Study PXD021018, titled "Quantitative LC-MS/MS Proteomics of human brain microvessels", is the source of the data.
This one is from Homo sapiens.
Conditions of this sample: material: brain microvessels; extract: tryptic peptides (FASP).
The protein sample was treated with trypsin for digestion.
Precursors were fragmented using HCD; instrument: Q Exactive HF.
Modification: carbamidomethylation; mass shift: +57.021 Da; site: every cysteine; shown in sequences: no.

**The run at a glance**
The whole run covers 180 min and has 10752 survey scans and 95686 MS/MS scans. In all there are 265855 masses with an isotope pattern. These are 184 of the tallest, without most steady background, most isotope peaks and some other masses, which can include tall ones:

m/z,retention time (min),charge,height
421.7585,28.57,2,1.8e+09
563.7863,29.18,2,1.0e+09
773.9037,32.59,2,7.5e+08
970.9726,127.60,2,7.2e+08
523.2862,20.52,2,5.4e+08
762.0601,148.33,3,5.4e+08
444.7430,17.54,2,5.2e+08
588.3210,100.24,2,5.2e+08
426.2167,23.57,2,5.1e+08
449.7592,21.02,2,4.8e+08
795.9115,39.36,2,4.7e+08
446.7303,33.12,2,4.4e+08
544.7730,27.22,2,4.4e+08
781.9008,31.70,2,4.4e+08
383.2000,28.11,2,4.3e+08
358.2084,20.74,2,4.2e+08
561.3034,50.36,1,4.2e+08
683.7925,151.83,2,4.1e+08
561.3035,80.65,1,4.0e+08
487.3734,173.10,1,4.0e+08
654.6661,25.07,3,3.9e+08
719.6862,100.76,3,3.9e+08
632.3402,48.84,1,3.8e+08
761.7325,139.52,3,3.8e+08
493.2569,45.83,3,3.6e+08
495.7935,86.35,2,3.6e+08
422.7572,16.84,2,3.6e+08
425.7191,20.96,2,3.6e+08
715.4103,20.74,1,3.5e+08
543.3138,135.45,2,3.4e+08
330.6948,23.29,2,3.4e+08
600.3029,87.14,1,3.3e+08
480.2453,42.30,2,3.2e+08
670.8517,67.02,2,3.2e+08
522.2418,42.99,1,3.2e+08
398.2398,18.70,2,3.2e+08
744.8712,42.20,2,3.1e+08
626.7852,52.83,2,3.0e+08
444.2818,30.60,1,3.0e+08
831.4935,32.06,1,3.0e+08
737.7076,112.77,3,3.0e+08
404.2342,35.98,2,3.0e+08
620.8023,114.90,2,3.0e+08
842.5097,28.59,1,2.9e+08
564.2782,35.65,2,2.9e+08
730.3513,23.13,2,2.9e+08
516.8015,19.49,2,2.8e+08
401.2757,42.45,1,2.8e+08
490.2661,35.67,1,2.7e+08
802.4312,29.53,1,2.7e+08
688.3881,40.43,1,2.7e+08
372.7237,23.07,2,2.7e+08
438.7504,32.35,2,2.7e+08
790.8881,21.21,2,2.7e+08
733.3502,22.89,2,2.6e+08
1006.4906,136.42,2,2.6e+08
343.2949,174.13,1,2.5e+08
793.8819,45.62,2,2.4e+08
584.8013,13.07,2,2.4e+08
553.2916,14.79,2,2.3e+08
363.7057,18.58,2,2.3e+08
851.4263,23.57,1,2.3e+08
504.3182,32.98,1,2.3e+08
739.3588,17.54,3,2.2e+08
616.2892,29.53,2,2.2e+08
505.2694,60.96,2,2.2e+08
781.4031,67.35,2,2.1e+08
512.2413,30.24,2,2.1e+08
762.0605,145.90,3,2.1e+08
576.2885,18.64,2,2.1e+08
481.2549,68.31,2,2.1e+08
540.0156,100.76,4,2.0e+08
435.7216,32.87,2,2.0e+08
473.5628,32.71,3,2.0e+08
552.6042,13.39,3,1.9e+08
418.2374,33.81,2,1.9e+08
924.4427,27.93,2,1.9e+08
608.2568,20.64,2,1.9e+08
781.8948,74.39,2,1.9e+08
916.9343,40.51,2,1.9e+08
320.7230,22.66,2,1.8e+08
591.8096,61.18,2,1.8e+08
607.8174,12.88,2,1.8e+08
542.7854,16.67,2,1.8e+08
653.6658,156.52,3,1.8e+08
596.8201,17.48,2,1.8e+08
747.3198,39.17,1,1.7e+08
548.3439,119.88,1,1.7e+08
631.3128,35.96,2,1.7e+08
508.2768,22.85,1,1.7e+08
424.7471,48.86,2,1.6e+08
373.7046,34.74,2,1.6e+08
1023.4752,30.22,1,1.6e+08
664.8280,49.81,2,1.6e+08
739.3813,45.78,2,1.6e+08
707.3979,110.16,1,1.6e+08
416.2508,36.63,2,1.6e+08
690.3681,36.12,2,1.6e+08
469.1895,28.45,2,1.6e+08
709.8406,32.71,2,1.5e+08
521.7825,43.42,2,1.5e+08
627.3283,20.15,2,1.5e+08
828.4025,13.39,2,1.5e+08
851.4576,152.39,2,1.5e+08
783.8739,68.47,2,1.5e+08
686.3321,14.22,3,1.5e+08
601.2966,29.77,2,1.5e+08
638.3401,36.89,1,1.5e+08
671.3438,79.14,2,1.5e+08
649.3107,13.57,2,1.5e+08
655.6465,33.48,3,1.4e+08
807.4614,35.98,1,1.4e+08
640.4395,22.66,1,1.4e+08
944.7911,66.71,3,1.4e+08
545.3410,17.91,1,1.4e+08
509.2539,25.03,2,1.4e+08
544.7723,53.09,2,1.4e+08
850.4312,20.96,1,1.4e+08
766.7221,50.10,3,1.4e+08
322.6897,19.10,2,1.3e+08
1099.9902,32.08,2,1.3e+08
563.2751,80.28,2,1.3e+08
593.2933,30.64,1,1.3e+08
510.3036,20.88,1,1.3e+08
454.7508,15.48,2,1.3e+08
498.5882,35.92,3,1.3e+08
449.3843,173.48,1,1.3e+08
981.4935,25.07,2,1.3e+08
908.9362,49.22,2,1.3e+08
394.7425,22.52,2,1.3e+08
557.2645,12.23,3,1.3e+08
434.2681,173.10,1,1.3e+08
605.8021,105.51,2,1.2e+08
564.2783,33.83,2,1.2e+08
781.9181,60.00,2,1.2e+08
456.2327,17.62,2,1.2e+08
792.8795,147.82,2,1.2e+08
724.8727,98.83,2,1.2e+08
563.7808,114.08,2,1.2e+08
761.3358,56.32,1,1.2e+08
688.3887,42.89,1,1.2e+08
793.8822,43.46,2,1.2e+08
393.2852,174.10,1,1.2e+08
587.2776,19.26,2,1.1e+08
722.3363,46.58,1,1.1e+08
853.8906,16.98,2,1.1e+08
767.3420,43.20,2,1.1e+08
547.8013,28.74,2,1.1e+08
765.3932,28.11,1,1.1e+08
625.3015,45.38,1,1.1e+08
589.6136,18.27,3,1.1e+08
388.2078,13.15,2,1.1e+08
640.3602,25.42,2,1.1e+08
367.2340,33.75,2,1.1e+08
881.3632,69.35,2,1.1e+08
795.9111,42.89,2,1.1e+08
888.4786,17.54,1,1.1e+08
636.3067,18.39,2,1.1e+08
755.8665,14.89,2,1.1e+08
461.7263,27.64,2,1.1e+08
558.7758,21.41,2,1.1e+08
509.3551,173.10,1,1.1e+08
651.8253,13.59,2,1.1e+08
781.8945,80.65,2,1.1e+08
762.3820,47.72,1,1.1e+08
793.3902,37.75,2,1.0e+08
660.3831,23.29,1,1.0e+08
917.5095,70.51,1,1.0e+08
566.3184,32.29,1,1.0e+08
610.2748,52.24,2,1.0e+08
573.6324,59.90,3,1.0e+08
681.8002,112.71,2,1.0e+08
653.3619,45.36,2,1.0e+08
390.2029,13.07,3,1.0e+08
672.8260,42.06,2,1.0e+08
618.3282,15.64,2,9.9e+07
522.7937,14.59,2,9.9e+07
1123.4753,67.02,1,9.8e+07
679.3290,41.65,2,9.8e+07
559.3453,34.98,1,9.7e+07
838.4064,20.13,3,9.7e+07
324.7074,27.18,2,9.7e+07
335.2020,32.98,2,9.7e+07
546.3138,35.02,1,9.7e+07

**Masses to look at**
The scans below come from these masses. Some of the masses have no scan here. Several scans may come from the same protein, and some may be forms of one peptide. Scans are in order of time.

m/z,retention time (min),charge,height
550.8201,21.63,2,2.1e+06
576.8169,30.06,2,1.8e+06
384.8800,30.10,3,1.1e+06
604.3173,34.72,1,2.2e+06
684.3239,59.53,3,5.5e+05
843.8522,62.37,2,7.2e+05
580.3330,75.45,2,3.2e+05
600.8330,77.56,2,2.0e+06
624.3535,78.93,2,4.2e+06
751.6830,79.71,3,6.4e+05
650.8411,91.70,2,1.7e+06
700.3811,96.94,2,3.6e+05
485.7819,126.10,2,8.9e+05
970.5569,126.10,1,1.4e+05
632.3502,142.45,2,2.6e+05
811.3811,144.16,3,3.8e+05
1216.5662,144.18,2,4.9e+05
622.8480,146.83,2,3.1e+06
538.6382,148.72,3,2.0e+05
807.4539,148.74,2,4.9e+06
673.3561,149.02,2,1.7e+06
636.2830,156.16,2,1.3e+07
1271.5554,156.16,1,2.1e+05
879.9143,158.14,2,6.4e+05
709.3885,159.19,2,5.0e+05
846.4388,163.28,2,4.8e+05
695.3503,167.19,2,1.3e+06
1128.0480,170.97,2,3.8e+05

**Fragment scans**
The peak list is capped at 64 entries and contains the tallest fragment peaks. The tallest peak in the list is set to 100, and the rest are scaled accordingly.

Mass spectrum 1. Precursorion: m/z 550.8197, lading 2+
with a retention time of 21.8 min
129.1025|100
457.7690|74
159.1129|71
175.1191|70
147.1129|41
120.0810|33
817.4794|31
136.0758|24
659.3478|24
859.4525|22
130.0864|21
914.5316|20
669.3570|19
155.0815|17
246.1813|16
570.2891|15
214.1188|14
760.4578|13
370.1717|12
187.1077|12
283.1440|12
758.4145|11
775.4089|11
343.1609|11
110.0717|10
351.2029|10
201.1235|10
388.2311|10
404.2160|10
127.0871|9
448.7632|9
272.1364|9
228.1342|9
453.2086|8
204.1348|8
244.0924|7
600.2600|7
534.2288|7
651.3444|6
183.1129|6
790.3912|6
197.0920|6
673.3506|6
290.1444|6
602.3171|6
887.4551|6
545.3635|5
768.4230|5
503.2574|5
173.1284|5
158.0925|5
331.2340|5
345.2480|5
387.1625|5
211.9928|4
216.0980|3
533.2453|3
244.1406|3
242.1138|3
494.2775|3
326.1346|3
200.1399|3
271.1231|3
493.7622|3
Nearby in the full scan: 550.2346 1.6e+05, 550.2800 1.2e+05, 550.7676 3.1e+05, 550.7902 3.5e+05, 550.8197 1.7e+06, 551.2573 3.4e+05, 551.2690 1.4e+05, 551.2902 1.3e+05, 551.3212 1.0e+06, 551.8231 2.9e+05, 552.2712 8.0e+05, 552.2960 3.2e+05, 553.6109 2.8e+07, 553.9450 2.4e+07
Likeliest peptide: SVPGSQTVVVK, almost certain
Matched peaks: 129.1025 -> y1-H2O, 130.0864 -> y1-NH3, 147.1129 -> y1, 159.1129 -> a2, 187.1077 -> b2, 242.1138 -> int. PGS, 246.1813 -> y2, 345.2480 -> y3, 370.1717 -> int. PGSQ, 448.7632 -> y9-H2O++, 457.7690 -> y9++, 545.3635 -> y5, 570.2891 -> int. PGSQTV, 760.4578 -> y7, 817.4794 -> y8, 914.5316 -> y9

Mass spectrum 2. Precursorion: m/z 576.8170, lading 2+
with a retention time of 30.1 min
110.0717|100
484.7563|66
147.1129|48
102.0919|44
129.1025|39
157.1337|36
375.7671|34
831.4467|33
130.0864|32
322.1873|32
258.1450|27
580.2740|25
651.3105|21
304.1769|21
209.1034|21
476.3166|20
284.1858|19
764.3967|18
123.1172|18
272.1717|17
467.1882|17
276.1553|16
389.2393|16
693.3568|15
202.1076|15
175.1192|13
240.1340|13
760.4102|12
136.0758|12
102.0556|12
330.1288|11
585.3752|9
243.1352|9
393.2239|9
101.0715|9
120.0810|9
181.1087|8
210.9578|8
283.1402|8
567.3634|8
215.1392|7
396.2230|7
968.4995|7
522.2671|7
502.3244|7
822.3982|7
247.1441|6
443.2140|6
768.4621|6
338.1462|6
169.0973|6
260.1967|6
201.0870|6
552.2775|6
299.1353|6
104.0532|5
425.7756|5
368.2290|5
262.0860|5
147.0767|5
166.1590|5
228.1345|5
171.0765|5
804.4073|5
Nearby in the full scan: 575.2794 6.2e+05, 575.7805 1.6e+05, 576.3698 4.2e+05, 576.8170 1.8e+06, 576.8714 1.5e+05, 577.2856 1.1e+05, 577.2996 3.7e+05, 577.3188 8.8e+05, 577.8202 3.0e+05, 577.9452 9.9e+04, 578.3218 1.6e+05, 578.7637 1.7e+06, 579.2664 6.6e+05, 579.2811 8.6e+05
Likeliest peptide: AIHAEEILEK, almost certain
Matched peaks: 102.0556 -> immonium E, 110.0717 -> immonium H, 129.1025 -> y1-H2O, 130.0864 -> y1-NH3, 147.1129 -> y1, 157.1337 -> a2, 181.1087 -> int. HA-CO, 201.0870 -> int. AE, 209.1034 -> int. HA, 215.1392 -> int. EI-CO, 243.1352 -> int. EI, 258.1450 -> y2-H2O, 276.1553 -> y2, 304.1769 -> b3-H2O, 322.1873 -> b3, 330.1288 -> int. AEE, 338.1462 -> int. HAE, 389.2393 -> y3, 393.2239 -> b4, 443.2140 -> int. AEEI, 467.1882 -> int. HAEE, 484.7563 -> y8++, 502.3244 -> y4, 522.2671 -> b5, 651.3105 -> b6, 760.4102 -> y6, 764.3967 -> b7, 831.4467 -> y7, 968.4995 -> y8

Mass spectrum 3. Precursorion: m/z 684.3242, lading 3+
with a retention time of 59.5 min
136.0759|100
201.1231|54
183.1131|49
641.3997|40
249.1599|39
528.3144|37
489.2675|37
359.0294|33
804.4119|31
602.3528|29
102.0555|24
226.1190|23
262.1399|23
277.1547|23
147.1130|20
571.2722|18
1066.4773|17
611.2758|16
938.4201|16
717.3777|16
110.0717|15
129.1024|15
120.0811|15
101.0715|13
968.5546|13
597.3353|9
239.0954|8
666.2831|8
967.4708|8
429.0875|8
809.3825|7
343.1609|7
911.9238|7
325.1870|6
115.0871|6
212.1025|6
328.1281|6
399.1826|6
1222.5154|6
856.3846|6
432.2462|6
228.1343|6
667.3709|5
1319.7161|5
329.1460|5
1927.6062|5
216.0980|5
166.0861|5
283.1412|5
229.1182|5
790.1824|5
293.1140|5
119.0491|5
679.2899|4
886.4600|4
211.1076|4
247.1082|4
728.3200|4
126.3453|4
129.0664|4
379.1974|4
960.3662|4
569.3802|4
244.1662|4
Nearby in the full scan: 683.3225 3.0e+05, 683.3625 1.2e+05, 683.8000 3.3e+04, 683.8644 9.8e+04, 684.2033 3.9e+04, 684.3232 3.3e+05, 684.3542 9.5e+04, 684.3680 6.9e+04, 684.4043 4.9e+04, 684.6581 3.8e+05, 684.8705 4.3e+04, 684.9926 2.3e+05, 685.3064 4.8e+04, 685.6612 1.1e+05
Likeliest peptide: EVDERPTEQYSDIGGLDK, almost certain
Matched peaks: 101.0715 -> immonium Q, 102.0555 -> a1, 129.1024 -> y1-H2O, 136.0759 -> immonium Y, 147.1130 -> y1, 201.1231 -> a2, 211.1076 -> b2-H2O, 228.1343 -> int. IGG, 229.1182 -> b2, 262.1399 -> y2, 343.1609 -> int. DIGG, 432.2462 -> y4, 489.2675 -> y5, 602.3528 -> y6, 611.2758 -> b5-H2O, 717.3777 -> y7, 804.4119 -> y8, 809.3825 -> b7-H2O, 911.9238 -> y16++, 938.4201 -> b8-H2O, 967.4708 -> y9, 1066.4773 -> b9-H2O

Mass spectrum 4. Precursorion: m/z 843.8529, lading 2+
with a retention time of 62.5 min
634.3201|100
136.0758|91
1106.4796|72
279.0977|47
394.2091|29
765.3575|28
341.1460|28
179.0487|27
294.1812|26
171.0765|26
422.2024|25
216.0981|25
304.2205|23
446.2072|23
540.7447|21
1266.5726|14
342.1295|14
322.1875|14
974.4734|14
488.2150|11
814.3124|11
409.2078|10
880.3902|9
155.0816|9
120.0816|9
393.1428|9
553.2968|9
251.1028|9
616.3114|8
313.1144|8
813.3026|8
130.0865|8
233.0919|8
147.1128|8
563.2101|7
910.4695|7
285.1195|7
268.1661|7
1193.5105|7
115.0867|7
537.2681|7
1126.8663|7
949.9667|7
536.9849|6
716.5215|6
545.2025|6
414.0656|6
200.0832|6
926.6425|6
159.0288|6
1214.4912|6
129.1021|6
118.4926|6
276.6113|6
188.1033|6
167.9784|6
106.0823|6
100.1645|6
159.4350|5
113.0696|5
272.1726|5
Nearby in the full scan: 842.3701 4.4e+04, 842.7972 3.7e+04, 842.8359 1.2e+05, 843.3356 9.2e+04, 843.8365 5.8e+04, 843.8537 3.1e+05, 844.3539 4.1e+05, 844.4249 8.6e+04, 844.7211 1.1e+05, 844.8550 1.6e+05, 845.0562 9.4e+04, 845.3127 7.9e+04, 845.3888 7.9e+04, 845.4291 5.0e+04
Likeliest peptide: YDNTSPEDMPQDFK, almost certain
Matched peaks: 120.0816 -> immonium F, 129.1021 -> y1-H2O, 130.0865 -> y1-NH3, 136.0758 -> immonium Y, 147.1128 -> y1, 188.1033 -> int. NT-CO, 216.0981 -> int. NT, 251.1028 -> a2, 279.0977 -> b2, 294.1812 -> y2, 341.1460 -> int. PQD, 342.1295 -> int. PED, 393.1428 -> b3, 409.2078 -> y3, 488.2150 -> int. PQDF, 537.2681 -> y4, 563.2101 -> b5-H2O, 616.3114 -> y5-H2O, 634.3201 -> y5, 765.3575 -> y6, 880.3902 -> y7, 1106.4796 -> y9, 1193.5105 -> y10

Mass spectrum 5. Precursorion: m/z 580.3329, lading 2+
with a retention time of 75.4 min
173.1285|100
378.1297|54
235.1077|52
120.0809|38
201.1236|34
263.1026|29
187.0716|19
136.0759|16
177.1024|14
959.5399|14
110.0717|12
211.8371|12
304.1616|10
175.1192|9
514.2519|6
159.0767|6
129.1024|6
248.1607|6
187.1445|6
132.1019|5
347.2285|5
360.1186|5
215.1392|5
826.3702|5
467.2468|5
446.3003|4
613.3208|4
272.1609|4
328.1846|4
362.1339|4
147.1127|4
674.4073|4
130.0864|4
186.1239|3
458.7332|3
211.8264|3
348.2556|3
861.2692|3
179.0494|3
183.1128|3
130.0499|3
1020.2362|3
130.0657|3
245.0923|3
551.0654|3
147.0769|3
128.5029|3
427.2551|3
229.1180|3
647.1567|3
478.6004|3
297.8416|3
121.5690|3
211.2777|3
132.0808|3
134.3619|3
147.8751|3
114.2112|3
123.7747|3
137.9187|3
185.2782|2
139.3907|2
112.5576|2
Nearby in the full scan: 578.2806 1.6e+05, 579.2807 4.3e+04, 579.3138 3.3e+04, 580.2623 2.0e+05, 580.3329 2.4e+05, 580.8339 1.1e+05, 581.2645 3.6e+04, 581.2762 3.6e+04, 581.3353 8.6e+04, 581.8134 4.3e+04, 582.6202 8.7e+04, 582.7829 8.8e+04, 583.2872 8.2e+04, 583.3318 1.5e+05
Likeliest peptide: SLADVEVVVTK, almost certain
Matched peaks: 129.1024 -> y1-H2O, 130.0864 -> y1-NH3, 147.1127 -> y1, 173.1285 -> a2, 183.1128 -> b2-H2O, 201.1236 -> b2, 248.1607 -> y2, 272.1609 -> b3, 328.1846 -> int. VEV, 347.2285 -> y3, 427.2551 -> int. VEVV, 446.3003 -> y4, 674.4073 -> y6, 959.5399 -> y9

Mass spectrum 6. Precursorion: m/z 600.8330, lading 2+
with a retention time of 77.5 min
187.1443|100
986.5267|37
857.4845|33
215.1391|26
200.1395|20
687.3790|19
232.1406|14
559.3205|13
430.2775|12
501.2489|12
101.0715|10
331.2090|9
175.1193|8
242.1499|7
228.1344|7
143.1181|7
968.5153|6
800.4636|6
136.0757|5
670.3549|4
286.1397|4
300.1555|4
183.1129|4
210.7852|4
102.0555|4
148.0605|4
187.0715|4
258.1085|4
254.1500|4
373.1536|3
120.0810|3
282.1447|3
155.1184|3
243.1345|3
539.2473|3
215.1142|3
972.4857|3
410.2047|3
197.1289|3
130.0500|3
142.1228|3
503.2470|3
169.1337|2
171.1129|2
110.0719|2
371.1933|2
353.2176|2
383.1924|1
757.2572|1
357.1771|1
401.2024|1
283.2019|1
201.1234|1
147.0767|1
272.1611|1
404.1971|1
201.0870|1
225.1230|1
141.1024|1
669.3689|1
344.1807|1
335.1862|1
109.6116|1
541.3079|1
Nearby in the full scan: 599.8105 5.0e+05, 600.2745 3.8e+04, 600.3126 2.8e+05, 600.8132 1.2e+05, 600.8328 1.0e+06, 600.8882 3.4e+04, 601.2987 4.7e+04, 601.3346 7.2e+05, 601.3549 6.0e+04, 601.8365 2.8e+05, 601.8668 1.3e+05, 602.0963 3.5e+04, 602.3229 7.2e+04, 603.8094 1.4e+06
Likeliest peptide: TLEGLQEVVGR, almost certain
Matched peaks: 101.0715 -> immonium Q, 102.0555 -> immonium E, 143.1181 -> int. GL-CO, 171.1129 -> int. GL, 175.1193 -> y1, 187.0715 -> int. EG, 187.1443 -> a2, 197.1289 -> b2-H2O, 215.1142 -> y2-NH3, 215.1391 -> b2, 225.1230 -> int. LE-H2O, 232.1406 -> y2, 242.1499 -> int. LQ, 243.1345 -> int. LE, 258.1085 -> int. QE, 282.1447 -> int. LEG-H2O, 300.1555 -> int. LEG, 331.2090 -> y3, 335.1862 -> y6-H2O++, 344.1807 -> b3, 357.1771 -> int. QEV, 371.1933 -> int. LQE, 383.1924 -> b4-H2O, 401.2024 -> b4, 430.2775 -> y4, 541.3079 -> y5-H2O, 559.3205 -> y5, 669.3689 -> y6-H2O, 670.3549 -> y6-NH3, 687.3790 -> y6, 800.4636 -> y7, 857.4845 -> y8, 968.5153 -> y9-H2O, 986.5267 -> y9

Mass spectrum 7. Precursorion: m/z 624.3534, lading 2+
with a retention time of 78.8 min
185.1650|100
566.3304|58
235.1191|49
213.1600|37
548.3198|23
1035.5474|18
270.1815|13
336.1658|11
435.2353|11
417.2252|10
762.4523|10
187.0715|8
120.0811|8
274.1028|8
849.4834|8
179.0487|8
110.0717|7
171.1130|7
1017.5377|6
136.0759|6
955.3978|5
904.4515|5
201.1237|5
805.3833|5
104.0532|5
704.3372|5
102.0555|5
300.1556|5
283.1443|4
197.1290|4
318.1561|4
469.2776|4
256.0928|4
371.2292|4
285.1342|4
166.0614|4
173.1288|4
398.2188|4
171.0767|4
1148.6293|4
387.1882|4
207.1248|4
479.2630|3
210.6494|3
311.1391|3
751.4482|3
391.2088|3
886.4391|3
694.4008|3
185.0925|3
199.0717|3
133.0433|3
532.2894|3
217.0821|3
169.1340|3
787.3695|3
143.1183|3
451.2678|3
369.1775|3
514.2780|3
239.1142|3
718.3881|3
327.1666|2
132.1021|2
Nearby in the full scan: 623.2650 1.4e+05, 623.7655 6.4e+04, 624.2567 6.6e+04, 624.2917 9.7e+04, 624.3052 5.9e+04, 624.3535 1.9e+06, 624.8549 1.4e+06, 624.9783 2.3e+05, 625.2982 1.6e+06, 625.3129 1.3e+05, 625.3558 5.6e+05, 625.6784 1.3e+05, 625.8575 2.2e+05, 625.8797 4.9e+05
Likeliest peptide: VLGESPVPHTVL, almost certain
Matched peaks: 102.0555 -> immonium E, 110.0717 -> immonium H, 132.1021 -> y1, 143.1183 -> int. LG-CO, 169.1340 -> int. PV-CO, 171.1130 -> int. LG, 173.1288 -> int. TV-CO, 185.0925 -> int. SP, 185.1650 -> a2, 187.0715 -> int. GE, 197.1290 -> int. PV, 199.0717 -> int. ES-H2O, 201.1237 -> int. TV, 207.1248 -> int. PH-CO, 213.1600 -> b2, 217.0821 -> int. ES, 235.1191 -> int. PH, 239.1142 -> int. HT, 256.0928 -> int. GES-H2O, 270.1815 -> b3, 274.1028 -> int. GES, 300.1556 -> int. LGE, 318.1561 -> int. PHT-H2O, 336.1658 -> int. PHT, 387.1882 -> int. LGES, 435.2353 -> int. VPHT, 451.2678 -> y4-H2O, 469.2776 -> y4, 532.2894 -> int. PVPHT, 548.3198 -> y5-H2O, 566.3304 -> y5, 762.4523 -> y7, 849.4834 -> y8, 1017.5377 -> b10, 1035.5474 -> y10, 1148.6293 -> y11

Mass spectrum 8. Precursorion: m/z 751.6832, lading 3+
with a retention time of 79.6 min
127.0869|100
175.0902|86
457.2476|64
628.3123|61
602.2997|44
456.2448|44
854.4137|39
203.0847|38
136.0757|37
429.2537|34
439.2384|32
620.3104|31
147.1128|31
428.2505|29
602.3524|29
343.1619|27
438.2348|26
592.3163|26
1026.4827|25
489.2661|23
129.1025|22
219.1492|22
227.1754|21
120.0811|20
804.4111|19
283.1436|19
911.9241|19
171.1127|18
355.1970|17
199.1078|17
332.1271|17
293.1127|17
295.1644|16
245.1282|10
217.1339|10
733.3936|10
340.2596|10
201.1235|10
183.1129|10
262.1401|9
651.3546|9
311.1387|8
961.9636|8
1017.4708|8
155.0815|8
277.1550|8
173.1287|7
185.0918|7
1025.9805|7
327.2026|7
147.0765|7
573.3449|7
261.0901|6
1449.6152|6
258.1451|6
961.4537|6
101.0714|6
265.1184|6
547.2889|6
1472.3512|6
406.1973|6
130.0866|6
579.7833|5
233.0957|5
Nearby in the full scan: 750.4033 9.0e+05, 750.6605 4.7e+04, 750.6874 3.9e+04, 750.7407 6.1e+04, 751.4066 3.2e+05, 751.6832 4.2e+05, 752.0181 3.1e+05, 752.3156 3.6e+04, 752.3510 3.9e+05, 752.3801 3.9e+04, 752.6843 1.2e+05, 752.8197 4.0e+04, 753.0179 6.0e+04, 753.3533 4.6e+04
Compared with scan 3, this peptide measures about 202.08 Da heavier. Shared peaks include that scan's y1, y2, y5, y6, y8 and y16++.
Likeliest peptide: AMEVDERPTEQYSDIGGLDK, highly likely
Matched peaks: 101.0714 -> immonium Q, 129.1025 -> y1-H2O, 130.0866 -> y1-NH3, 136.0757 -> immonium Y, 147.1128 -> y1, 175.0902 -> a2, 203.0847 -> b2, 262.1401 -> y2, 332.1271 -> b3, 343.1619 -> int. DIGG, 489.2661 -> y5, 602.3524 -> y6, 804.4111 -> y8, 854.4137 -> y15++, 911.9241 -> y16++, 961.4537 -> y17++, 961.9636 -> y17++ isotope, 1017.4708 -> y18-NH3++, 1025.9805 -> y18++, 1449.6152 -> b12

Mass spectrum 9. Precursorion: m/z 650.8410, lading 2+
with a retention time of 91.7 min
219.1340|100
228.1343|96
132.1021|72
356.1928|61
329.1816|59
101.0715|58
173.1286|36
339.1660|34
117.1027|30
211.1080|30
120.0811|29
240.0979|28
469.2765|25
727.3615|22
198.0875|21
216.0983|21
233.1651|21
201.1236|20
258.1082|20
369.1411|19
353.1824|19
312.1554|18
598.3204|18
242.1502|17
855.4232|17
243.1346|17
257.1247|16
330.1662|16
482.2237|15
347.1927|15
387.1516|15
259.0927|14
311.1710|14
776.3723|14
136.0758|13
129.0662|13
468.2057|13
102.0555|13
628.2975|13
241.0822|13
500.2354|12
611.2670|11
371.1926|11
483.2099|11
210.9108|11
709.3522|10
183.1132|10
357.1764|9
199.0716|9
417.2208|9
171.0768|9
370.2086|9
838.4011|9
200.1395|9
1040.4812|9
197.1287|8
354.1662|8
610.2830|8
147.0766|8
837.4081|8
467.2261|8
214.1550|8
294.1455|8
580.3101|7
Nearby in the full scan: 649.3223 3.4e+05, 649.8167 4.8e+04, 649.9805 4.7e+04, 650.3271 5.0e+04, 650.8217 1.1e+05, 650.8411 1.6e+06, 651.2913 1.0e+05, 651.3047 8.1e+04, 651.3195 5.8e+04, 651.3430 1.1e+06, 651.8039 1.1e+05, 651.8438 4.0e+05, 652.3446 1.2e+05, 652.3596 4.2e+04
Likeliest peptide: VQQLEEQVQSL, almost certain
Matched peaks: 101.0715 -> immonium Q, 102.0555 -> immonium E, 132.1021 -> y1, 198.0875 -> int. QS-H2O, 200.1395 -> a2, 201.1236 -> y2-H2O, 211.1080 -> b2-NH3, 214.1550 -> int. QL-CO, 216.0983 -> int. QS, 219.1340 -> y2, 228.1343 -> b2, 240.0979 -> int. EQ-H2O, 241.0822 -> int. EE-H2O, 242.1502 -> int. QL, 243.1346 -> int. LE, 257.1247 -> int. QQ, 258.1082 -> int. EQ, 259.0927 -> int. EE, 329.1816 -> y3-H2O, 330.1662 -> y3-NH3, 339.1660 -> b3-NH3, 347.1927 -> y3, 353.1824 -> int. QLE-H2O, 356.1928 -> b3, 357.1764 -> int. EQV, 369.1411 -> int. EEQ-H2O, 370.2086 -> int. QQL, 371.1926 -> int. QLE, 387.1516 -> int. EEQ, 469.2765 -> b4, 500.2354 -> int. QLEE, 580.3101 -> b5-H2O, 598.3204 -> b5, 709.3522 -> b6-H2O, 727.3615 -> b6, 837.4081 -> b7-H2O, 838.4011 -> b7-NH3, 855.4232 -> b7

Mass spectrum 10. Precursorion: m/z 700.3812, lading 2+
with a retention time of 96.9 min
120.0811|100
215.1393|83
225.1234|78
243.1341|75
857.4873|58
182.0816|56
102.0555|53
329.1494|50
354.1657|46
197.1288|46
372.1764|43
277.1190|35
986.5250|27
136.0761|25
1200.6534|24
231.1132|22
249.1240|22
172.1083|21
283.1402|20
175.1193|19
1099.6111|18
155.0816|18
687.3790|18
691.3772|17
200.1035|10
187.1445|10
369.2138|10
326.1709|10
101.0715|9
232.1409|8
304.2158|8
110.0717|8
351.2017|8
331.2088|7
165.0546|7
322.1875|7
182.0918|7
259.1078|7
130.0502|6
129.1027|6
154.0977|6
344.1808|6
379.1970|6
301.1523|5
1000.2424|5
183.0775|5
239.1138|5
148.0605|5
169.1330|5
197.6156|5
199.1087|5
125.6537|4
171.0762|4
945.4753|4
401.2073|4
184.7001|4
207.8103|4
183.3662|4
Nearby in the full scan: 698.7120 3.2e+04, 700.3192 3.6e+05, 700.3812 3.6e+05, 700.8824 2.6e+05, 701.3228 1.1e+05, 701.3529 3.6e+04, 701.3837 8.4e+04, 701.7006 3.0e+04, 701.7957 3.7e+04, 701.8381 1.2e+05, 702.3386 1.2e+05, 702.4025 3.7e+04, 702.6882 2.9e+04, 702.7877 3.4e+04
Against scan 6, the neutral mass is about 199.10 Da heavier. Shared peaks include scan 6's y1, y2, y3, y6, y8 and y9.
Likeliest peptide: QATLEGLQEVVGR, almost certain
Matched peaks: 101.0715 -> a1, 102.0555 -> immonium E, 172.1083 -> a2, 175.1193 -> y1, 182.0918 -> b2-H2O, 183.0775 -> b2-NH3, 200.1035 -> b2, 232.1409 -> y2, 283.1402 -> b3-H2O, 301.1523 -> b3, 326.1709 -> int. TLE-H2O, 331.2088 -> y3, 344.1808 -> int. TLE, 687.3790 -> y6, 691.3772 -> prec-H2O++, 857.4873 -> y8, 986.5250 -> y9, 1099.6111 -> y10, 1200.6534 -> y11

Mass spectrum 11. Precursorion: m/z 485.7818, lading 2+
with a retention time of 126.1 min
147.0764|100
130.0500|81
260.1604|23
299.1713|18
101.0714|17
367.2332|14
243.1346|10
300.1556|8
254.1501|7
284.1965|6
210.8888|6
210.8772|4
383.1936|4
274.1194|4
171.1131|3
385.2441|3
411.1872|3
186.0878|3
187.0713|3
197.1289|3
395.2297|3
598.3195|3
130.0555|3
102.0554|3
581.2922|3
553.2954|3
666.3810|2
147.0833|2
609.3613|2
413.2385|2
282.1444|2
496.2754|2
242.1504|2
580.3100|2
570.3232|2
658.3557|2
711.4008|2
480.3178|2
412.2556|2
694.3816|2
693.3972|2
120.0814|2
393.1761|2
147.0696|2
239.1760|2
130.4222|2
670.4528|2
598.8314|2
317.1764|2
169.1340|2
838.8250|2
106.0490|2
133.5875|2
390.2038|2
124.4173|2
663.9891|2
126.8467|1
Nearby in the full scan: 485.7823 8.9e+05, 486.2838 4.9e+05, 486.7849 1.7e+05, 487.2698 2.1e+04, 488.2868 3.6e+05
Likeliest peptide: LGQLEGLLQ, almost certain
Matched peaks: 101.0714 -> immonium Q, 102.0554 -> immonium E, 130.0500 -> y1-NH3, 147.0764 -> y1, 171.1131 -> b2, 186.0878 -> int. GQ, 187.0713 -> int. EG, 242.1504 -> y2-H2O, 243.1346 -> y2-NH3, 260.1604 -> y2, 282.1444 -> b3-NH3, 284.1965 -> int. GLL, 299.1713 -> b3, 300.1556 -> int. LEG, 395.2297 -> b4-NH3, 412.2556 -> b4, 413.2385 -> y4-NH3, 570.3232 -> a6, 580.3100 -> b6-H2O, 581.2922 -> b6-NH3, 598.3195 -> b6, 693.3972 -> b7-H2O, 694.3816 -> b7-NH3, 711.4008 -> b7

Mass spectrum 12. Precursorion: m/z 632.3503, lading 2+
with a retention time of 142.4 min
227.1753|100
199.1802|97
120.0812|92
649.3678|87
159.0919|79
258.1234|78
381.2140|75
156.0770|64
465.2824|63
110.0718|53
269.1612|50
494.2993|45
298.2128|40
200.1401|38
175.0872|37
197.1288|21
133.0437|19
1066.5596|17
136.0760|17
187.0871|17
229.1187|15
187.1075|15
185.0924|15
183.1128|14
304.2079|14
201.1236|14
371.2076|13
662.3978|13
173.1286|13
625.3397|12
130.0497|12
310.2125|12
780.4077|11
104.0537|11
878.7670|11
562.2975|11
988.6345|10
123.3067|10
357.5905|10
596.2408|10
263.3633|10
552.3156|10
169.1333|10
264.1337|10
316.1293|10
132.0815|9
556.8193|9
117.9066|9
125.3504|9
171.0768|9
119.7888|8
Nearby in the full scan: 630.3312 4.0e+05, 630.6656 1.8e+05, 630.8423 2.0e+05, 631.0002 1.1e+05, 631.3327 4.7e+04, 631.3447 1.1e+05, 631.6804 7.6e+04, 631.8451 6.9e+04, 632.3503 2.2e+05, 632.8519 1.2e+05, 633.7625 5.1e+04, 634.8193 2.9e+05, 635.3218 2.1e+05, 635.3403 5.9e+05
Likeliest peptide: ILAWMPSPVIH, almost certain
Matched peaks: 104.0537 -> immonium M, 110.0718 -> immonium H, 156.0770 -> y1, 159.0919 -> immonium W, 169.1333 -> int. PV-CO, 185.0924 -> int. PS, 197.1288 -> int. PV, 199.1802 -> a2, 227.1753 -> b2, 258.1234 -> int. AW, 269.1612 -> y2, 298.2128 -> b3, 310.2125 -> int. PVI, 371.2076 -> int. LAW, 381.2140 -> int. PSPV, 465.2824 -> y4, 494.2993 -> int. PSPVI, 552.3156 -> y5, 649.3678 -> y6, 780.4077 -> y7

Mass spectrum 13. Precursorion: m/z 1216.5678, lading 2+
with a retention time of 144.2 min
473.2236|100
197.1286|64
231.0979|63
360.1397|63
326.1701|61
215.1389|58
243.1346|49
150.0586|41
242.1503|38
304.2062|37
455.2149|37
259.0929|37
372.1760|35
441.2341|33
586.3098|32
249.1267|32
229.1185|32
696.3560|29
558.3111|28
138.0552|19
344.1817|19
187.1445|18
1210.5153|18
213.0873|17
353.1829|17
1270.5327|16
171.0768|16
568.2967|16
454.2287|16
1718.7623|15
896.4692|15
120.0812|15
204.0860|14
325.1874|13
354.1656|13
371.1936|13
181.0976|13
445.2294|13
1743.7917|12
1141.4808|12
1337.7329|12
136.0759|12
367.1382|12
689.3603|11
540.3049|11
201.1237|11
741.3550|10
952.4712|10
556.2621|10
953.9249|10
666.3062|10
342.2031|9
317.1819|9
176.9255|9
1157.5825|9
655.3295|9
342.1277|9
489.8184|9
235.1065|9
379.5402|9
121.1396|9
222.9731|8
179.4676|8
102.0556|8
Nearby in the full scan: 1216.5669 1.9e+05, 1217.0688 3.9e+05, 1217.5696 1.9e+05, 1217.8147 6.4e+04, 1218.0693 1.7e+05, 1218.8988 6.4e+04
Likeliest peptide: LTEELQTVENGYHDNPTLEVM, highly likely
Matched peaks: 102.0556 -> immonium E, 136.0759 -> immonium Y, 150.0586 -> y1, 187.1445 -> a2, 197.1286 -> b2-H2O, 201.1237 -> int. TV, 213.0873 -> int. TE-H2O, 215.1389 -> b2, 229.1185 -> int. VE, 231.0979 -> int. TE, 242.1503 -> int. LQ, 243.1346 -> int. EL, 249.1267 -> y2, 259.0929 -> int. EE, 326.1701 -> b3-H2O, 342.1277 -> int. TEE-H2O, 342.2031 -> int. LEV, 344.1817 -> b3, 353.1829 -> int. ELQ-H2O, 354.1656 -> int. EEL-H2O, 360.1397 -> int. TEE, 367.1382 -> int. HDN, 371.1936 -> int. ELQ, 372.1760 -> int. EEL, 441.2341 -> int. PTLE, 445.2294 -> a4, 455.2149 -> b4-H2O, 473.2236 -> b4, 540.3049 -> int. PTLEV, 558.3111 -> a5, 568.2967 -> b5-H2O, 586.3098 -> b5, 689.3603 -> y6, 696.3560 -> b6-H2O, 896.4692 -> b8-H2O, 1157.5825 -> b10, 1718.7623 -> y15, 1743.7917 -> b15

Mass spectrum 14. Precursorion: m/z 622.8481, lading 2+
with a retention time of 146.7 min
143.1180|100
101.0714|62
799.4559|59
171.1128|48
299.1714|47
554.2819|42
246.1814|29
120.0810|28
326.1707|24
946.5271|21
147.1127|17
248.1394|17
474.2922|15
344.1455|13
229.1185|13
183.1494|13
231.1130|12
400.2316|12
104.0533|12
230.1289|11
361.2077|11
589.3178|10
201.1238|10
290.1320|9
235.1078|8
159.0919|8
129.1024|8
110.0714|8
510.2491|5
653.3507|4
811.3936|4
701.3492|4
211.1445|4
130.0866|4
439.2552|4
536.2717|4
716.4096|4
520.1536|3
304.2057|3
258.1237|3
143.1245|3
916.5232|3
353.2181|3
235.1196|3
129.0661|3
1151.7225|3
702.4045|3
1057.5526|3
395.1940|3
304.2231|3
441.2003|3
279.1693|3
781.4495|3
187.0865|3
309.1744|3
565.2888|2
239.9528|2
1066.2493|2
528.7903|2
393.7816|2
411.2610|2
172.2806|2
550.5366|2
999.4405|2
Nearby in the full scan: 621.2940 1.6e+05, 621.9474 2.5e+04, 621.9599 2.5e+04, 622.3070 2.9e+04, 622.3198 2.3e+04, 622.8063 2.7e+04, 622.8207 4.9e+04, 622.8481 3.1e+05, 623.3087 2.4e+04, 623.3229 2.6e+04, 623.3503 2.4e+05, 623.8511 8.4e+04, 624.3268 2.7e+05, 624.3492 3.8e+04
Likeliest peptide: GIQFPLDLDVK, almost certain
Matched peaks: 101.0714 -> immonium Q, 120.0810 -> immonium F, 129.1024 -> y1-H2O, 130.0866 -> y1-NH3, 143.1180 -> a2, 147.1127 -> y1, 171.1128 -> b2, 183.1494 -> int. PL-CO, 201.1238 -> int. LD-CO, 211.1445 -> int. PL, 229.1185 -> int. LD, 246.1814 -> y2, 299.1714 -> b3, 326.1707 -> int. PLD, 344.1455 -> int. DLD, 361.2077 -> y3, 400.2316 -> y7++, 439.2552 -> int. PLDL, 474.2922 -> y4, 528.7903 -> y9-H2O++, 554.2819 -> int. PLDLD, 589.3178 -> y5, 653.3507 -> int. PLDLDV, 702.4045 -> y6, 781.4495 -> y7-H2O, 799.4559 -> y7, 946.5271 -> y8, 1057.5526 -> y9-NH3

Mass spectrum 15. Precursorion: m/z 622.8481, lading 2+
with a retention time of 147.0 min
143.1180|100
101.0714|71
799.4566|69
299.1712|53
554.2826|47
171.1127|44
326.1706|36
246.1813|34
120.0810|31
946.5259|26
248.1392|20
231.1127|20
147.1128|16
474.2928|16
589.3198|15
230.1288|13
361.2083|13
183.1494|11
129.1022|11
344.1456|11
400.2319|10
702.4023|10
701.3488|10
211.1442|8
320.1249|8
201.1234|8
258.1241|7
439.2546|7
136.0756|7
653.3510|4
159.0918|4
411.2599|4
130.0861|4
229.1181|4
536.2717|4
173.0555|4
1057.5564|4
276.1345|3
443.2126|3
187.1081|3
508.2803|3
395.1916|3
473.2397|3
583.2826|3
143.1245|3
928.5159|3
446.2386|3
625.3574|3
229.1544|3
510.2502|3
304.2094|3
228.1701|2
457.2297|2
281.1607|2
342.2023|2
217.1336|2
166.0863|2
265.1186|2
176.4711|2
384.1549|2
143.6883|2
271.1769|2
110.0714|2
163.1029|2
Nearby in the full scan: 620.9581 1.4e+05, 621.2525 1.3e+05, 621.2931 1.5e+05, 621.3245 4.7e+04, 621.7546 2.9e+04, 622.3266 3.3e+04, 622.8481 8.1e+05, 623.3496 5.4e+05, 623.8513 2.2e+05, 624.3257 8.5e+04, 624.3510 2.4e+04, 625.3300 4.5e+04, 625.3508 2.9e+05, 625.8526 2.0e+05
Same precursor as scan 14 and at about the same time. The peaks in common include that scan's y2, y3, y4, y5, y6, y7, y7++ and y8.
Likeliest peptide: GIQFPLDLDVK, almost certain
Matched peaks: 101.0714 -> immonium Q, 120.0810 -> immonium F, 129.1022 -> y1-H2O, 130.0861 -> y1-NH3, 143.1180 -> a2, 147.1128 -> y1, 171.1127 -> b2, 183.1494 -> int. PL-CO, 201.1234 -> int. LD-CO, 211.1442 -> int. PL, 228.1701 -> y2-H2O, 229.1181 -> int. LD, 229.1544 -> y2-NH3, 246.1813 -> y2, 248.1392 -> int. QF-CO, 271.1769 -> a3, 276.1345 -> int. QF, 281.1607 -> b3-H2O, 299.1712 -> b3, 326.1706 -> int. PLD, 342.2023 -> int. LDL, 344.1456 -> int. DLD, 361.2083 -> y3, 400.2319 -> y7++, 439.2546 -> int. PLDL, 443.2126 -> int. DLDV, 446.2386 -> b4, 457.2297 -> int. LDLD, 473.2397 -> int. FPLD, 474.2928 -> y4, 554.2826 -> int. PLDLD, 589.3198 -> y5, 653.3510 -> int. PLDLDV, 702.4023 -> y6, 799.4566 -> y7, 928.5159 -> y8-H2O, 946.5259 -> y8, 1057.5564 -> y9-NH3

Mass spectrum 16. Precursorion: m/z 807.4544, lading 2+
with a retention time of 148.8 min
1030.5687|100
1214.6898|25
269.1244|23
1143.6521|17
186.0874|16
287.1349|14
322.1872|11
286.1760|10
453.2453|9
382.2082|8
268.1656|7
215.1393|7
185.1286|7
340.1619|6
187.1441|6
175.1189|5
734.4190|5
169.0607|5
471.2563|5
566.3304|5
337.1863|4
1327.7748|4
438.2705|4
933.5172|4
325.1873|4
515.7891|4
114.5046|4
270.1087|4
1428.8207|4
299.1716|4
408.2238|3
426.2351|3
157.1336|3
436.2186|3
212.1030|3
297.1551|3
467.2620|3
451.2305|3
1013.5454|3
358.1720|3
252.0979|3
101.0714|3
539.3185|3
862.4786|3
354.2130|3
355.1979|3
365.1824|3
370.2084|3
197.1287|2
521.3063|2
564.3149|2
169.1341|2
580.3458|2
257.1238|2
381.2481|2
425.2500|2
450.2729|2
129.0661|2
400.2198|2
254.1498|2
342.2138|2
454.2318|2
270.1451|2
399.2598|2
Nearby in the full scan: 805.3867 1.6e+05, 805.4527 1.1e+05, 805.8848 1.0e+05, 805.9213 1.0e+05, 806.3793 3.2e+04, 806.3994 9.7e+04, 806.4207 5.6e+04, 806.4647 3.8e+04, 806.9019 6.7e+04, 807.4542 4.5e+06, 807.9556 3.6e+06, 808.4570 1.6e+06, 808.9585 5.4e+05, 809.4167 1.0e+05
Likeliest peptide: GQTIALPAQGLIEFR, almost certain
Matched peaks: 101.0714 -> immonium Q, 157.1336 -> int. IA-CO, 169.0607 -> b2-NH3, 175.1189 -> y1, 185.1286 -> int. IA, 186.0874 -> b2, 187.1441 -> int. TI-CO, 197.1287 -> int. TI-H2O, 215.1393 -> int. TI, 257.1238 -> int. AQG, 268.1656 -> int. TIA-H2O, 269.1244 -> b3-H2O, 270.1087 -> b3-NH3, 286.1760 -> int. TIA, 287.1349 -> b3, 297.1551 -> int. PAQ, 299.1716 -> int. QGL, 322.1872 -> y2, 370.2084 -> int. AQGL, 382.2082 -> b4-H2O, 399.2598 -> int. TIAL, 400.2198 -> b4, 451.2305 -> y3, 453.2453 -> b5-H2O, 454.2318 -> b5-NH3, 467.2620 -> y8++, 471.2563 -> b5, 515.7891 -> y9++, 564.3149 -> y4, 566.3304 -> b6-H2O, 580.3458 -> int. PAQGLI, 734.4190 -> y6, 862.4786 -> y7, 933.5172 -> y8, 1013.5454 -> y9-NH3, 1030.5687 -> y9, 1143.6521 -> y10, 1214.6898 -> y11, 1327.7748 -> y12, 1428.8207 -> y13

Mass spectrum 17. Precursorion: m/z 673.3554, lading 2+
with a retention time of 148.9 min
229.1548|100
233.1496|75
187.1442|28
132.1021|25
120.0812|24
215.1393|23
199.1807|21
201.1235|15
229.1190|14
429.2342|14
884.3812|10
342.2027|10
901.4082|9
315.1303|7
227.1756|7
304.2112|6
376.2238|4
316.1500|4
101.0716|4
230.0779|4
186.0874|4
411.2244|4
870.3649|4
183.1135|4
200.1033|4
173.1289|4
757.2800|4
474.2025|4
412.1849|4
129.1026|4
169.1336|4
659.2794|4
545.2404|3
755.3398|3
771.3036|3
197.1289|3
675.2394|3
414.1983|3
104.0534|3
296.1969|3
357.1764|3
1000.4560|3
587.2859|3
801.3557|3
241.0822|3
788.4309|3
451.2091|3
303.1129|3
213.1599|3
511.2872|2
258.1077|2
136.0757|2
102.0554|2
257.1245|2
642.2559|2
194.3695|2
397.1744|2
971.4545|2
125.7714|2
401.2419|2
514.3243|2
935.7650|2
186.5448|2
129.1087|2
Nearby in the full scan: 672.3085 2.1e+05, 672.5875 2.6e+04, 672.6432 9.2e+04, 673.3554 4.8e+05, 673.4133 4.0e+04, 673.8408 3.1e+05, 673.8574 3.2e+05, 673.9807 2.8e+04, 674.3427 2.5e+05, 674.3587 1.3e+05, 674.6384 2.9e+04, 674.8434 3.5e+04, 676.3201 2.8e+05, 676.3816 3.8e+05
Likeliest peptide: IIDNMGQEVITL, almost certain
Matched peaks: 101.0716 -> immonium Q, 102.0554 -> immonium E, 104.0534 -> immonium M, 132.1021 -> y1, 199.1807 -> a2, 215.1393 -> y2-H2O, 227.1756 -> b2, 233.1496 -> y2, 303.1129 -> int. NMG, 315.1303 -> int. GQE, 342.2027 -> b3, 357.1764 -> int. QEV, 414.1983 -> int. GQEV, 474.2025 -> int. IDNM, 587.2859 -> b5, 755.3398 -> b7-NH3, 884.3812 -> b8-NH3, 901.4082 -> b8

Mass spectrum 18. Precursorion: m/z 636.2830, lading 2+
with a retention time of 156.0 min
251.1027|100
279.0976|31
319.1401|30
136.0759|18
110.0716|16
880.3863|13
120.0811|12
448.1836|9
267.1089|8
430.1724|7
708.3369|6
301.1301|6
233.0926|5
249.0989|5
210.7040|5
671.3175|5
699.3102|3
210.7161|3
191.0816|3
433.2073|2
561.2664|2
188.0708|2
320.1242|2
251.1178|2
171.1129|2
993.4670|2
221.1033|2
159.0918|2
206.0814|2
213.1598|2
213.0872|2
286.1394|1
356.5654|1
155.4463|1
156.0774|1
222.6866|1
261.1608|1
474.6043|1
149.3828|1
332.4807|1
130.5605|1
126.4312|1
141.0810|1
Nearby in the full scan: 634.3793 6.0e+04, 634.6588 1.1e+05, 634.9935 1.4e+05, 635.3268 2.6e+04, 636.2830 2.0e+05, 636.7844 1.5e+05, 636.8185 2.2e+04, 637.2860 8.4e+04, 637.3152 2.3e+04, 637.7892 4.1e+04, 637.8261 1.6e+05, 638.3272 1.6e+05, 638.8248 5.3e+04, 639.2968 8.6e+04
Likeliest peptide: DYLGDFIEHY, almost certain
Matched peaks: 110.0716 -> immonium H, 120.0811 -> immonium F, 136.0759 -> immonium Y, 171.1129 -> int. LG, 249.0989 -> int. EH-H2O, 251.1027 -> a2, 261.1608 -> int. FI, 267.1089 -> int. EH, 279.0976 -> b2, 286.1394 -> int. LGD, 301.1301 -> y2-H2O, 319.1401 -> y2, 320.1242 -> int. GDF, 430.1724 -> y3-H2O, 433.2073 -> int. LGDF, 448.1836 -> y3, 561.2664 -> y4, 708.3369 -> y5, 880.3863 -> y7, 993.4670 -> y8

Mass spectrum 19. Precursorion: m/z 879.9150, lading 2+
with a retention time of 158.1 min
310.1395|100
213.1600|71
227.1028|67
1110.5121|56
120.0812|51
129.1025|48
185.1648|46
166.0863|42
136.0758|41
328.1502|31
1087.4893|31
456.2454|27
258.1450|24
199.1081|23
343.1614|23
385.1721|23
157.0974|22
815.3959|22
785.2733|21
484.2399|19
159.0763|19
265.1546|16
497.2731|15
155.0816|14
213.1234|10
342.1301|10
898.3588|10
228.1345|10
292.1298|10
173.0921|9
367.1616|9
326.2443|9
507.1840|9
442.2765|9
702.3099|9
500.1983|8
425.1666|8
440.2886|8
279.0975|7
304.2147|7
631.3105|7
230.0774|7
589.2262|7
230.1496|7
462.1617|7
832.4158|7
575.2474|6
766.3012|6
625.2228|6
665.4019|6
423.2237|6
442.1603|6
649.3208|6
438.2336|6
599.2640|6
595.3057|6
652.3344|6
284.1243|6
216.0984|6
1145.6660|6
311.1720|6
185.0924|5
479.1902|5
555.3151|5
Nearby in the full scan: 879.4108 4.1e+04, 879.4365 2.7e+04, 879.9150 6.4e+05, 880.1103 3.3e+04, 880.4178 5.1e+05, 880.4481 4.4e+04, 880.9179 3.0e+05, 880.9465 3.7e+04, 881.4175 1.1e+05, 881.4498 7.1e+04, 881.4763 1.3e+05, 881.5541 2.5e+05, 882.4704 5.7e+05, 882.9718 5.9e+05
Likeliest peptide: VLLNDGGYYDPETGVF, almost certain
Matched peaks: 120.0812 -> immonium F, 136.0758 -> immonium Y, 166.0863 -> y1, 185.1648 -> a2, 213.1600 -> b2, 230.0774 -> int. DGG, 258.1450 -> int. TGV, 265.1546 -> y2, 310.1395 -> int. PET-H2O, 326.2443 -> b3, 328.1502 -> int. PET, 342.1301 -> int. DPE, 343.1614 -> int. LND, 385.1721 -> int. PETG, 423.2237 -> y4, 440.2886 -> b4, 442.1603 -> int. YYD, 456.2454 -> int. LLND, 484.2399 -> int. PETGV, 555.3151 -> b5, 595.3057 -> b6-NH3, 631.3105 -> y6-H2O, 649.3208 -> y6, 652.3344 -> b7-NH3, 815.3959 -> b8-NH3, 832.4158 -> b8, 1110.5121 -> b10

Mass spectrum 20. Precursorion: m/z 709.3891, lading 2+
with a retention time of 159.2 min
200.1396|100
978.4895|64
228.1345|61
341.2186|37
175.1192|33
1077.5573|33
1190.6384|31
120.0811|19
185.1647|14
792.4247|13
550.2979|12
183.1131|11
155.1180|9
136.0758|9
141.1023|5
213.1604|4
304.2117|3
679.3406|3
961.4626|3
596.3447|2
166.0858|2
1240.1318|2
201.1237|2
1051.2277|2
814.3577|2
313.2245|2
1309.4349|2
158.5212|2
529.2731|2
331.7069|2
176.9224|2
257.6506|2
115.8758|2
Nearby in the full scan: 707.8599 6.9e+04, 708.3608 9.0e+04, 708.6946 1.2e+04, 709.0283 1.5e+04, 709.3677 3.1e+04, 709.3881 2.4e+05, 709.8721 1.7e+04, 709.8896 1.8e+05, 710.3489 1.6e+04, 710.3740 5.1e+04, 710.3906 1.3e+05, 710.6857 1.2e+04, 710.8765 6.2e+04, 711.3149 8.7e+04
Likeliest peptide: NILVGELEFLDR, almost certain
Matched peaks: 120.0811 -> immonium F, 175.1192 -> y1, 185.1647 -> int. LV-CO, 200.1396 -> a2, 213.1604 -> int. LV, 228.1345 -> b2, 313.2245 -> a3, 341.2186 -> b3, 550.2979 -> y4, 679.3406 -> y5, 792.4247 -> y6, 961.4626 -> y8-NH3, 978.4895 -> y8, 1077.5573 -> y9, 1190.6384 -> y10

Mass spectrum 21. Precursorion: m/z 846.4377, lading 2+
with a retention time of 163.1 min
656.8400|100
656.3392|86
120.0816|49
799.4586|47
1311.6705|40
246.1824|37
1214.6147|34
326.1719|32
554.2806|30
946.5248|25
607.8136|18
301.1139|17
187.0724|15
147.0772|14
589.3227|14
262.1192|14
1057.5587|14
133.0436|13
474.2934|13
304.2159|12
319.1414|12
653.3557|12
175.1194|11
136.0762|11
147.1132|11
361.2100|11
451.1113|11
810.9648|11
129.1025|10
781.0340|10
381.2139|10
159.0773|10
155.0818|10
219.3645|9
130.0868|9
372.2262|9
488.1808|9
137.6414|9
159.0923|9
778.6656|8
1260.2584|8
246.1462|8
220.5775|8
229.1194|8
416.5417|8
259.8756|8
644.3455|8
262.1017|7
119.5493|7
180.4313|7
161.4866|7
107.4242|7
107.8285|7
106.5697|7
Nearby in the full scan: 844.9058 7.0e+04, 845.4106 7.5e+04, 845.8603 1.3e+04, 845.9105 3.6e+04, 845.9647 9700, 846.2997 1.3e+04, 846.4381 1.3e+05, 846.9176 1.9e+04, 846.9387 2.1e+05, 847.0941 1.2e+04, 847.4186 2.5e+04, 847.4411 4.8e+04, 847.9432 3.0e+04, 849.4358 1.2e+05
Compared with scan 14, this peptide measures about 447.18 Da heavier. Shared peaks include that scan's y1, y2, y3, y4, y5, y7 and y8.
Likeliest peptide: ADNFGIQFPLDLDVK, almost certain
Matched peaks: 120.0816 -> immonium F, 129.1025 -> y1-H2O, 130.0868 -> y1-NH3, 147.1132 -> y1, 159.0773 -> a2, 187.0724 -> b2, 246.1824 -> y2, 301.1139 -> b3, 319.1414 -> int. NFG, 326.1719 -> int. PLD, 361.2100 -> y3, 474.2934 -> y4, 488.1808 -> b5-NH3, 554.2806 -> int. PLDLD, 589.3227 -> y5, 653.3557 -> int. PLDLDV, 799.4586 -> y7, 946.5248 -> y8, 1057.5587 -> y9-NH3

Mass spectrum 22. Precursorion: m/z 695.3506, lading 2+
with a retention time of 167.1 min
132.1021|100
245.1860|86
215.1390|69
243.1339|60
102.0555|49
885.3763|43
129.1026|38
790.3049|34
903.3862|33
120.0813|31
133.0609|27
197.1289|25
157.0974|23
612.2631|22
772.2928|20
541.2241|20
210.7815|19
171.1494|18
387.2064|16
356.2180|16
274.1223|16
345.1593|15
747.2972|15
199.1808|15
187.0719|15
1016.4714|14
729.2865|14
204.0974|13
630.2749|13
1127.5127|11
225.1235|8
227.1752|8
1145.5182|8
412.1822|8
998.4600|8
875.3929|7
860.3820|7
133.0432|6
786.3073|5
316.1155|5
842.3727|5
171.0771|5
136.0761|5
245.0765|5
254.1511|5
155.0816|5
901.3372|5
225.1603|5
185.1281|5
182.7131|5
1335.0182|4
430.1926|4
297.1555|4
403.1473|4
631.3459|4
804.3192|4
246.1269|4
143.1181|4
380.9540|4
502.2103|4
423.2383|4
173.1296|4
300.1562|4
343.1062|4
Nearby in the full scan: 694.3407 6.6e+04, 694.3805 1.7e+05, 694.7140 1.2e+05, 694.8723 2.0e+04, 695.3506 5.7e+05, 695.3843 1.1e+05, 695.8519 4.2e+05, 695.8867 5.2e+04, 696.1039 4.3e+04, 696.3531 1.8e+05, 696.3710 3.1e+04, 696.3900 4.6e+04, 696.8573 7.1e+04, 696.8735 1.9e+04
Likeliest peptide: GVGTDEACLIEIL, almost certain
Matched peaks: 102.0555 -> immonium E, 129.1026 -> a2, 132.1021 -> y1, 133.0432 -> immonium C(cam), 157.0974 -> b2, 215.1390 -> int. IE-CO, 225.1235 -> int. IE-H2O, 227.1752 -> y2-H2O, 243.1339 -> int. IE, 245.0765 -> int. DE, 245.1860 -> y2, 246.1269 -> int. CL-CO, 274.1223 -> int. CL, 297.1555 -> b4-H2O, 316.1155 -> int. DEA, 345.1593 -> int. ACL, 356.2180 -> y3-H2O, 387.2064 -> int. CLI, 403.1473 -> int. GTDE, 412.1822 -> b5-H2O, 430.1926 -> b5, 541.2241 -> b6-H2O, 612.2631 -> b7-H2O, 630.2749 -> b7, 772.2928 -> b8-H2O, 790.3049 -> b8, 875.3929 -> a9, 885.3763 -> b9-H2O, 903.3862 -> b9, 998.4600 -> b10-H2O, 1016.4714 -> b10, 1127.5127 -> b11-H2O, 1145.5182 -> b11

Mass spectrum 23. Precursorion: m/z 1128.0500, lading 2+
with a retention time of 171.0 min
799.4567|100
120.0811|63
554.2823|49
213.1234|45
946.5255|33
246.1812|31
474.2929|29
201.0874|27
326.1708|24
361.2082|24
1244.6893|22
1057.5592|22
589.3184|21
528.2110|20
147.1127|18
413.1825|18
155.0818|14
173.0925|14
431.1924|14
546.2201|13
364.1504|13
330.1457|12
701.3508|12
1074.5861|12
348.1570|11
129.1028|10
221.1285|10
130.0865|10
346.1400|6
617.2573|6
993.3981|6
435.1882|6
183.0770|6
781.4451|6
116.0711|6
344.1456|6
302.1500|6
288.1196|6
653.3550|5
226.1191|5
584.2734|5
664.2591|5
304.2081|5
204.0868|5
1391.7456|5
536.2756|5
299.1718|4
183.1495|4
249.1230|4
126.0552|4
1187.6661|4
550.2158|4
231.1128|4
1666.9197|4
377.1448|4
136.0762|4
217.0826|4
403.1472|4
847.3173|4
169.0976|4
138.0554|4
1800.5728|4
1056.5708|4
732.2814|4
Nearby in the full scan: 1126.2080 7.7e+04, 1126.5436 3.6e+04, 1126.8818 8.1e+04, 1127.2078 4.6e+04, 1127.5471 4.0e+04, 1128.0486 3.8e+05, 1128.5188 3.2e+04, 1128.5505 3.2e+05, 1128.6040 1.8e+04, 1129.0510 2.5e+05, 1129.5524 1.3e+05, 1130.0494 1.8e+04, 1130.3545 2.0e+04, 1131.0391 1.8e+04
Relative to scan 21, this peptide measures about 563.22 Da heavier. The peaks in common include that scan's y1, y2, y3, y4, y5, y7 and y8.
Likeliest peptide: EAFTDADNFGIQFPLDLDVK, almost certain
Matched peaks: 120.0811 -> immonium F, 129.1028 -> y1-H2O, 130.0865 -> y1-NH3, 147.1127 -> y1, 173.0925 -> a2, 183.0770 -> b2-H2O, 201.0874 -> b2, 217.0826 -> int. TD, 221.1285 -> int. FT-CO, 231.1128 -> int. FT-H2O, 246.1812 -> y2, 249.1230 -> int. FT, 288.1196 -> int. TDA, 299.1718 -> int. GIQ, 326.1708 -> int. PLD, 330.1457 -> b3-H2O, 344.1456 -> int. DLD, 346.1400 -> int. FTD-H2O, 348.1570 -> b3, 361.2082 -> y3, 364.1504 -> int. FTD, 377.1448 -> int. DNF, 403.1472 -> int. TDAD, 431.1924 -> b4-H2O, 435.1882 -> int. AFTD, 474.2929 -> y4, 546.2201 -> b5-H2O, 554.2823 -> int. PLDLD, 589.3184 -> y5, 617.2573 -> b6-H2O, 653.3550 -> int. PLDLDV, 732.2814 -> b7-H2O, 781.4451 -> y7-H2O, 799.4567 -> y7, 847.3173 -> b8-NH3, 946.5255 -> y8, 993.3981 -> b9-H2O, 1056.5708 -> y9-H2O, 1057.5592 -> y9-NH3, 1074.5861 -> y9, 1187.6661 -> y10, 1244.6893 -> y11, 1391.7456 -> y12

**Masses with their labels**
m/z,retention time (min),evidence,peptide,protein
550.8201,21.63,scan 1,SVPGSQTVVVK,PODXL
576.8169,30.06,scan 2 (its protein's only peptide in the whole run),AIHAEEILEK,EMP3 (rests on one peptide)
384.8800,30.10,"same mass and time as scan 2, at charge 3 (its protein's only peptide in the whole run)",AIHAEEILEK,EMP3 (rests on one peptide)
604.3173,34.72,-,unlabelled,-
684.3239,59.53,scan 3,EVDERPTEQYSDIGGLDK,PSMC3
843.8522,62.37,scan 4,YDNTSPEDMPQDFK,SLCO2B1
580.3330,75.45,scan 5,SLADVEVVVTK,LY75
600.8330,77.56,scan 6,TLEGLQEVVGR,EMILIN1
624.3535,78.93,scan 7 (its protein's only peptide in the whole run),VLGESPVPHTVL,AGRN (rests on one peptide)
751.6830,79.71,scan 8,AMEVDERPTEQYSDIGGLDK,PSMC3
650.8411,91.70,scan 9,VQQLEEQVQSL,EMILIN1
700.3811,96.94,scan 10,QATLEGLQEVVGR,EMILIN1
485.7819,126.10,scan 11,LGQLEGLLQ,EMILIN1
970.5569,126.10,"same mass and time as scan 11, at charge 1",LGQLEGLLQ,EMILIN1
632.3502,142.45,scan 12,ILAWMPSPVIH,SLCO2B1
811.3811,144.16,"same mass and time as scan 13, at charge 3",LTEELQTVENGYHDNPTLEVM,PODXL
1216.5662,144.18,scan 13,LTEELQTVENGYHDNPTLEVM,PODXL
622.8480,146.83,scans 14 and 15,GIQFPLDLDVK,PLSCR1
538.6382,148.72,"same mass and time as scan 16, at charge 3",GQTIALPAQGLIEFR,PURA (or a close relative)
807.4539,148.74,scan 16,GQTIALPAQGLIEFR,PURA (or a close relative)
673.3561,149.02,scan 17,IIDNMGQEVITL,PLSCR1
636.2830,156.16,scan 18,DYLGDFIEHY,PURA
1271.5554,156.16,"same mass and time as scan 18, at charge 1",DYLGDFIEHY,PURA
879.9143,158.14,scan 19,VLLNDGGYYDPETGVF,EMILIN1
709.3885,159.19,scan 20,NILVGELEFLDR,SLC4A10
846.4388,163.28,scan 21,ADNFGIQFPLDLDVK,PLSCR1
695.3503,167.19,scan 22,GVGTDEACLIEIL,ANXA11
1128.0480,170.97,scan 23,EAFTDADNFGIQFPLDLDVK,PLSCR1

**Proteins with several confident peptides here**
- Scans 1 and 13: 2 peptides of Podocalyxin (PODXL, O00592). These scans cover residues 401-411 and 496-516 of its 558 residues.
- Scans 3 and 8: 2 peptides of 26S proteasome regulatory subunit 6A (PSMC3, P17980). These scans cover residues 174-193 of its 439 residues.
- Scans 4 and 12: 2 peptides of Solute carrier organic anion transporter family member 2B1 (SLCO2B1, O94956). These scans cover residues 144-157 and 608-618 of its 709 residues.
- Scans 6, 9, 10, 11 and 19: 5 peptides of EMILIN-1 (EMILIN1, Q9Y6C2). These scans cover residues 178-188, 529-541, 567-575 and 892-907 of its 1016 residues.
- Scans 14, 15, 17, 21 and 23: 4 peptides of Phospholipid scramblase 1 (PLSCR1, O15162). These scans cover residues 164-175 and 269-288 of its 318 residues.
- Scans 16 and 18: 2 peptides of Transcriptional activator protein Pur-alpha (PURA, Q00577). These scans cover residues 112-121 and 185-199 of its 322 residues. 1 of the peptides could also come from a close relative.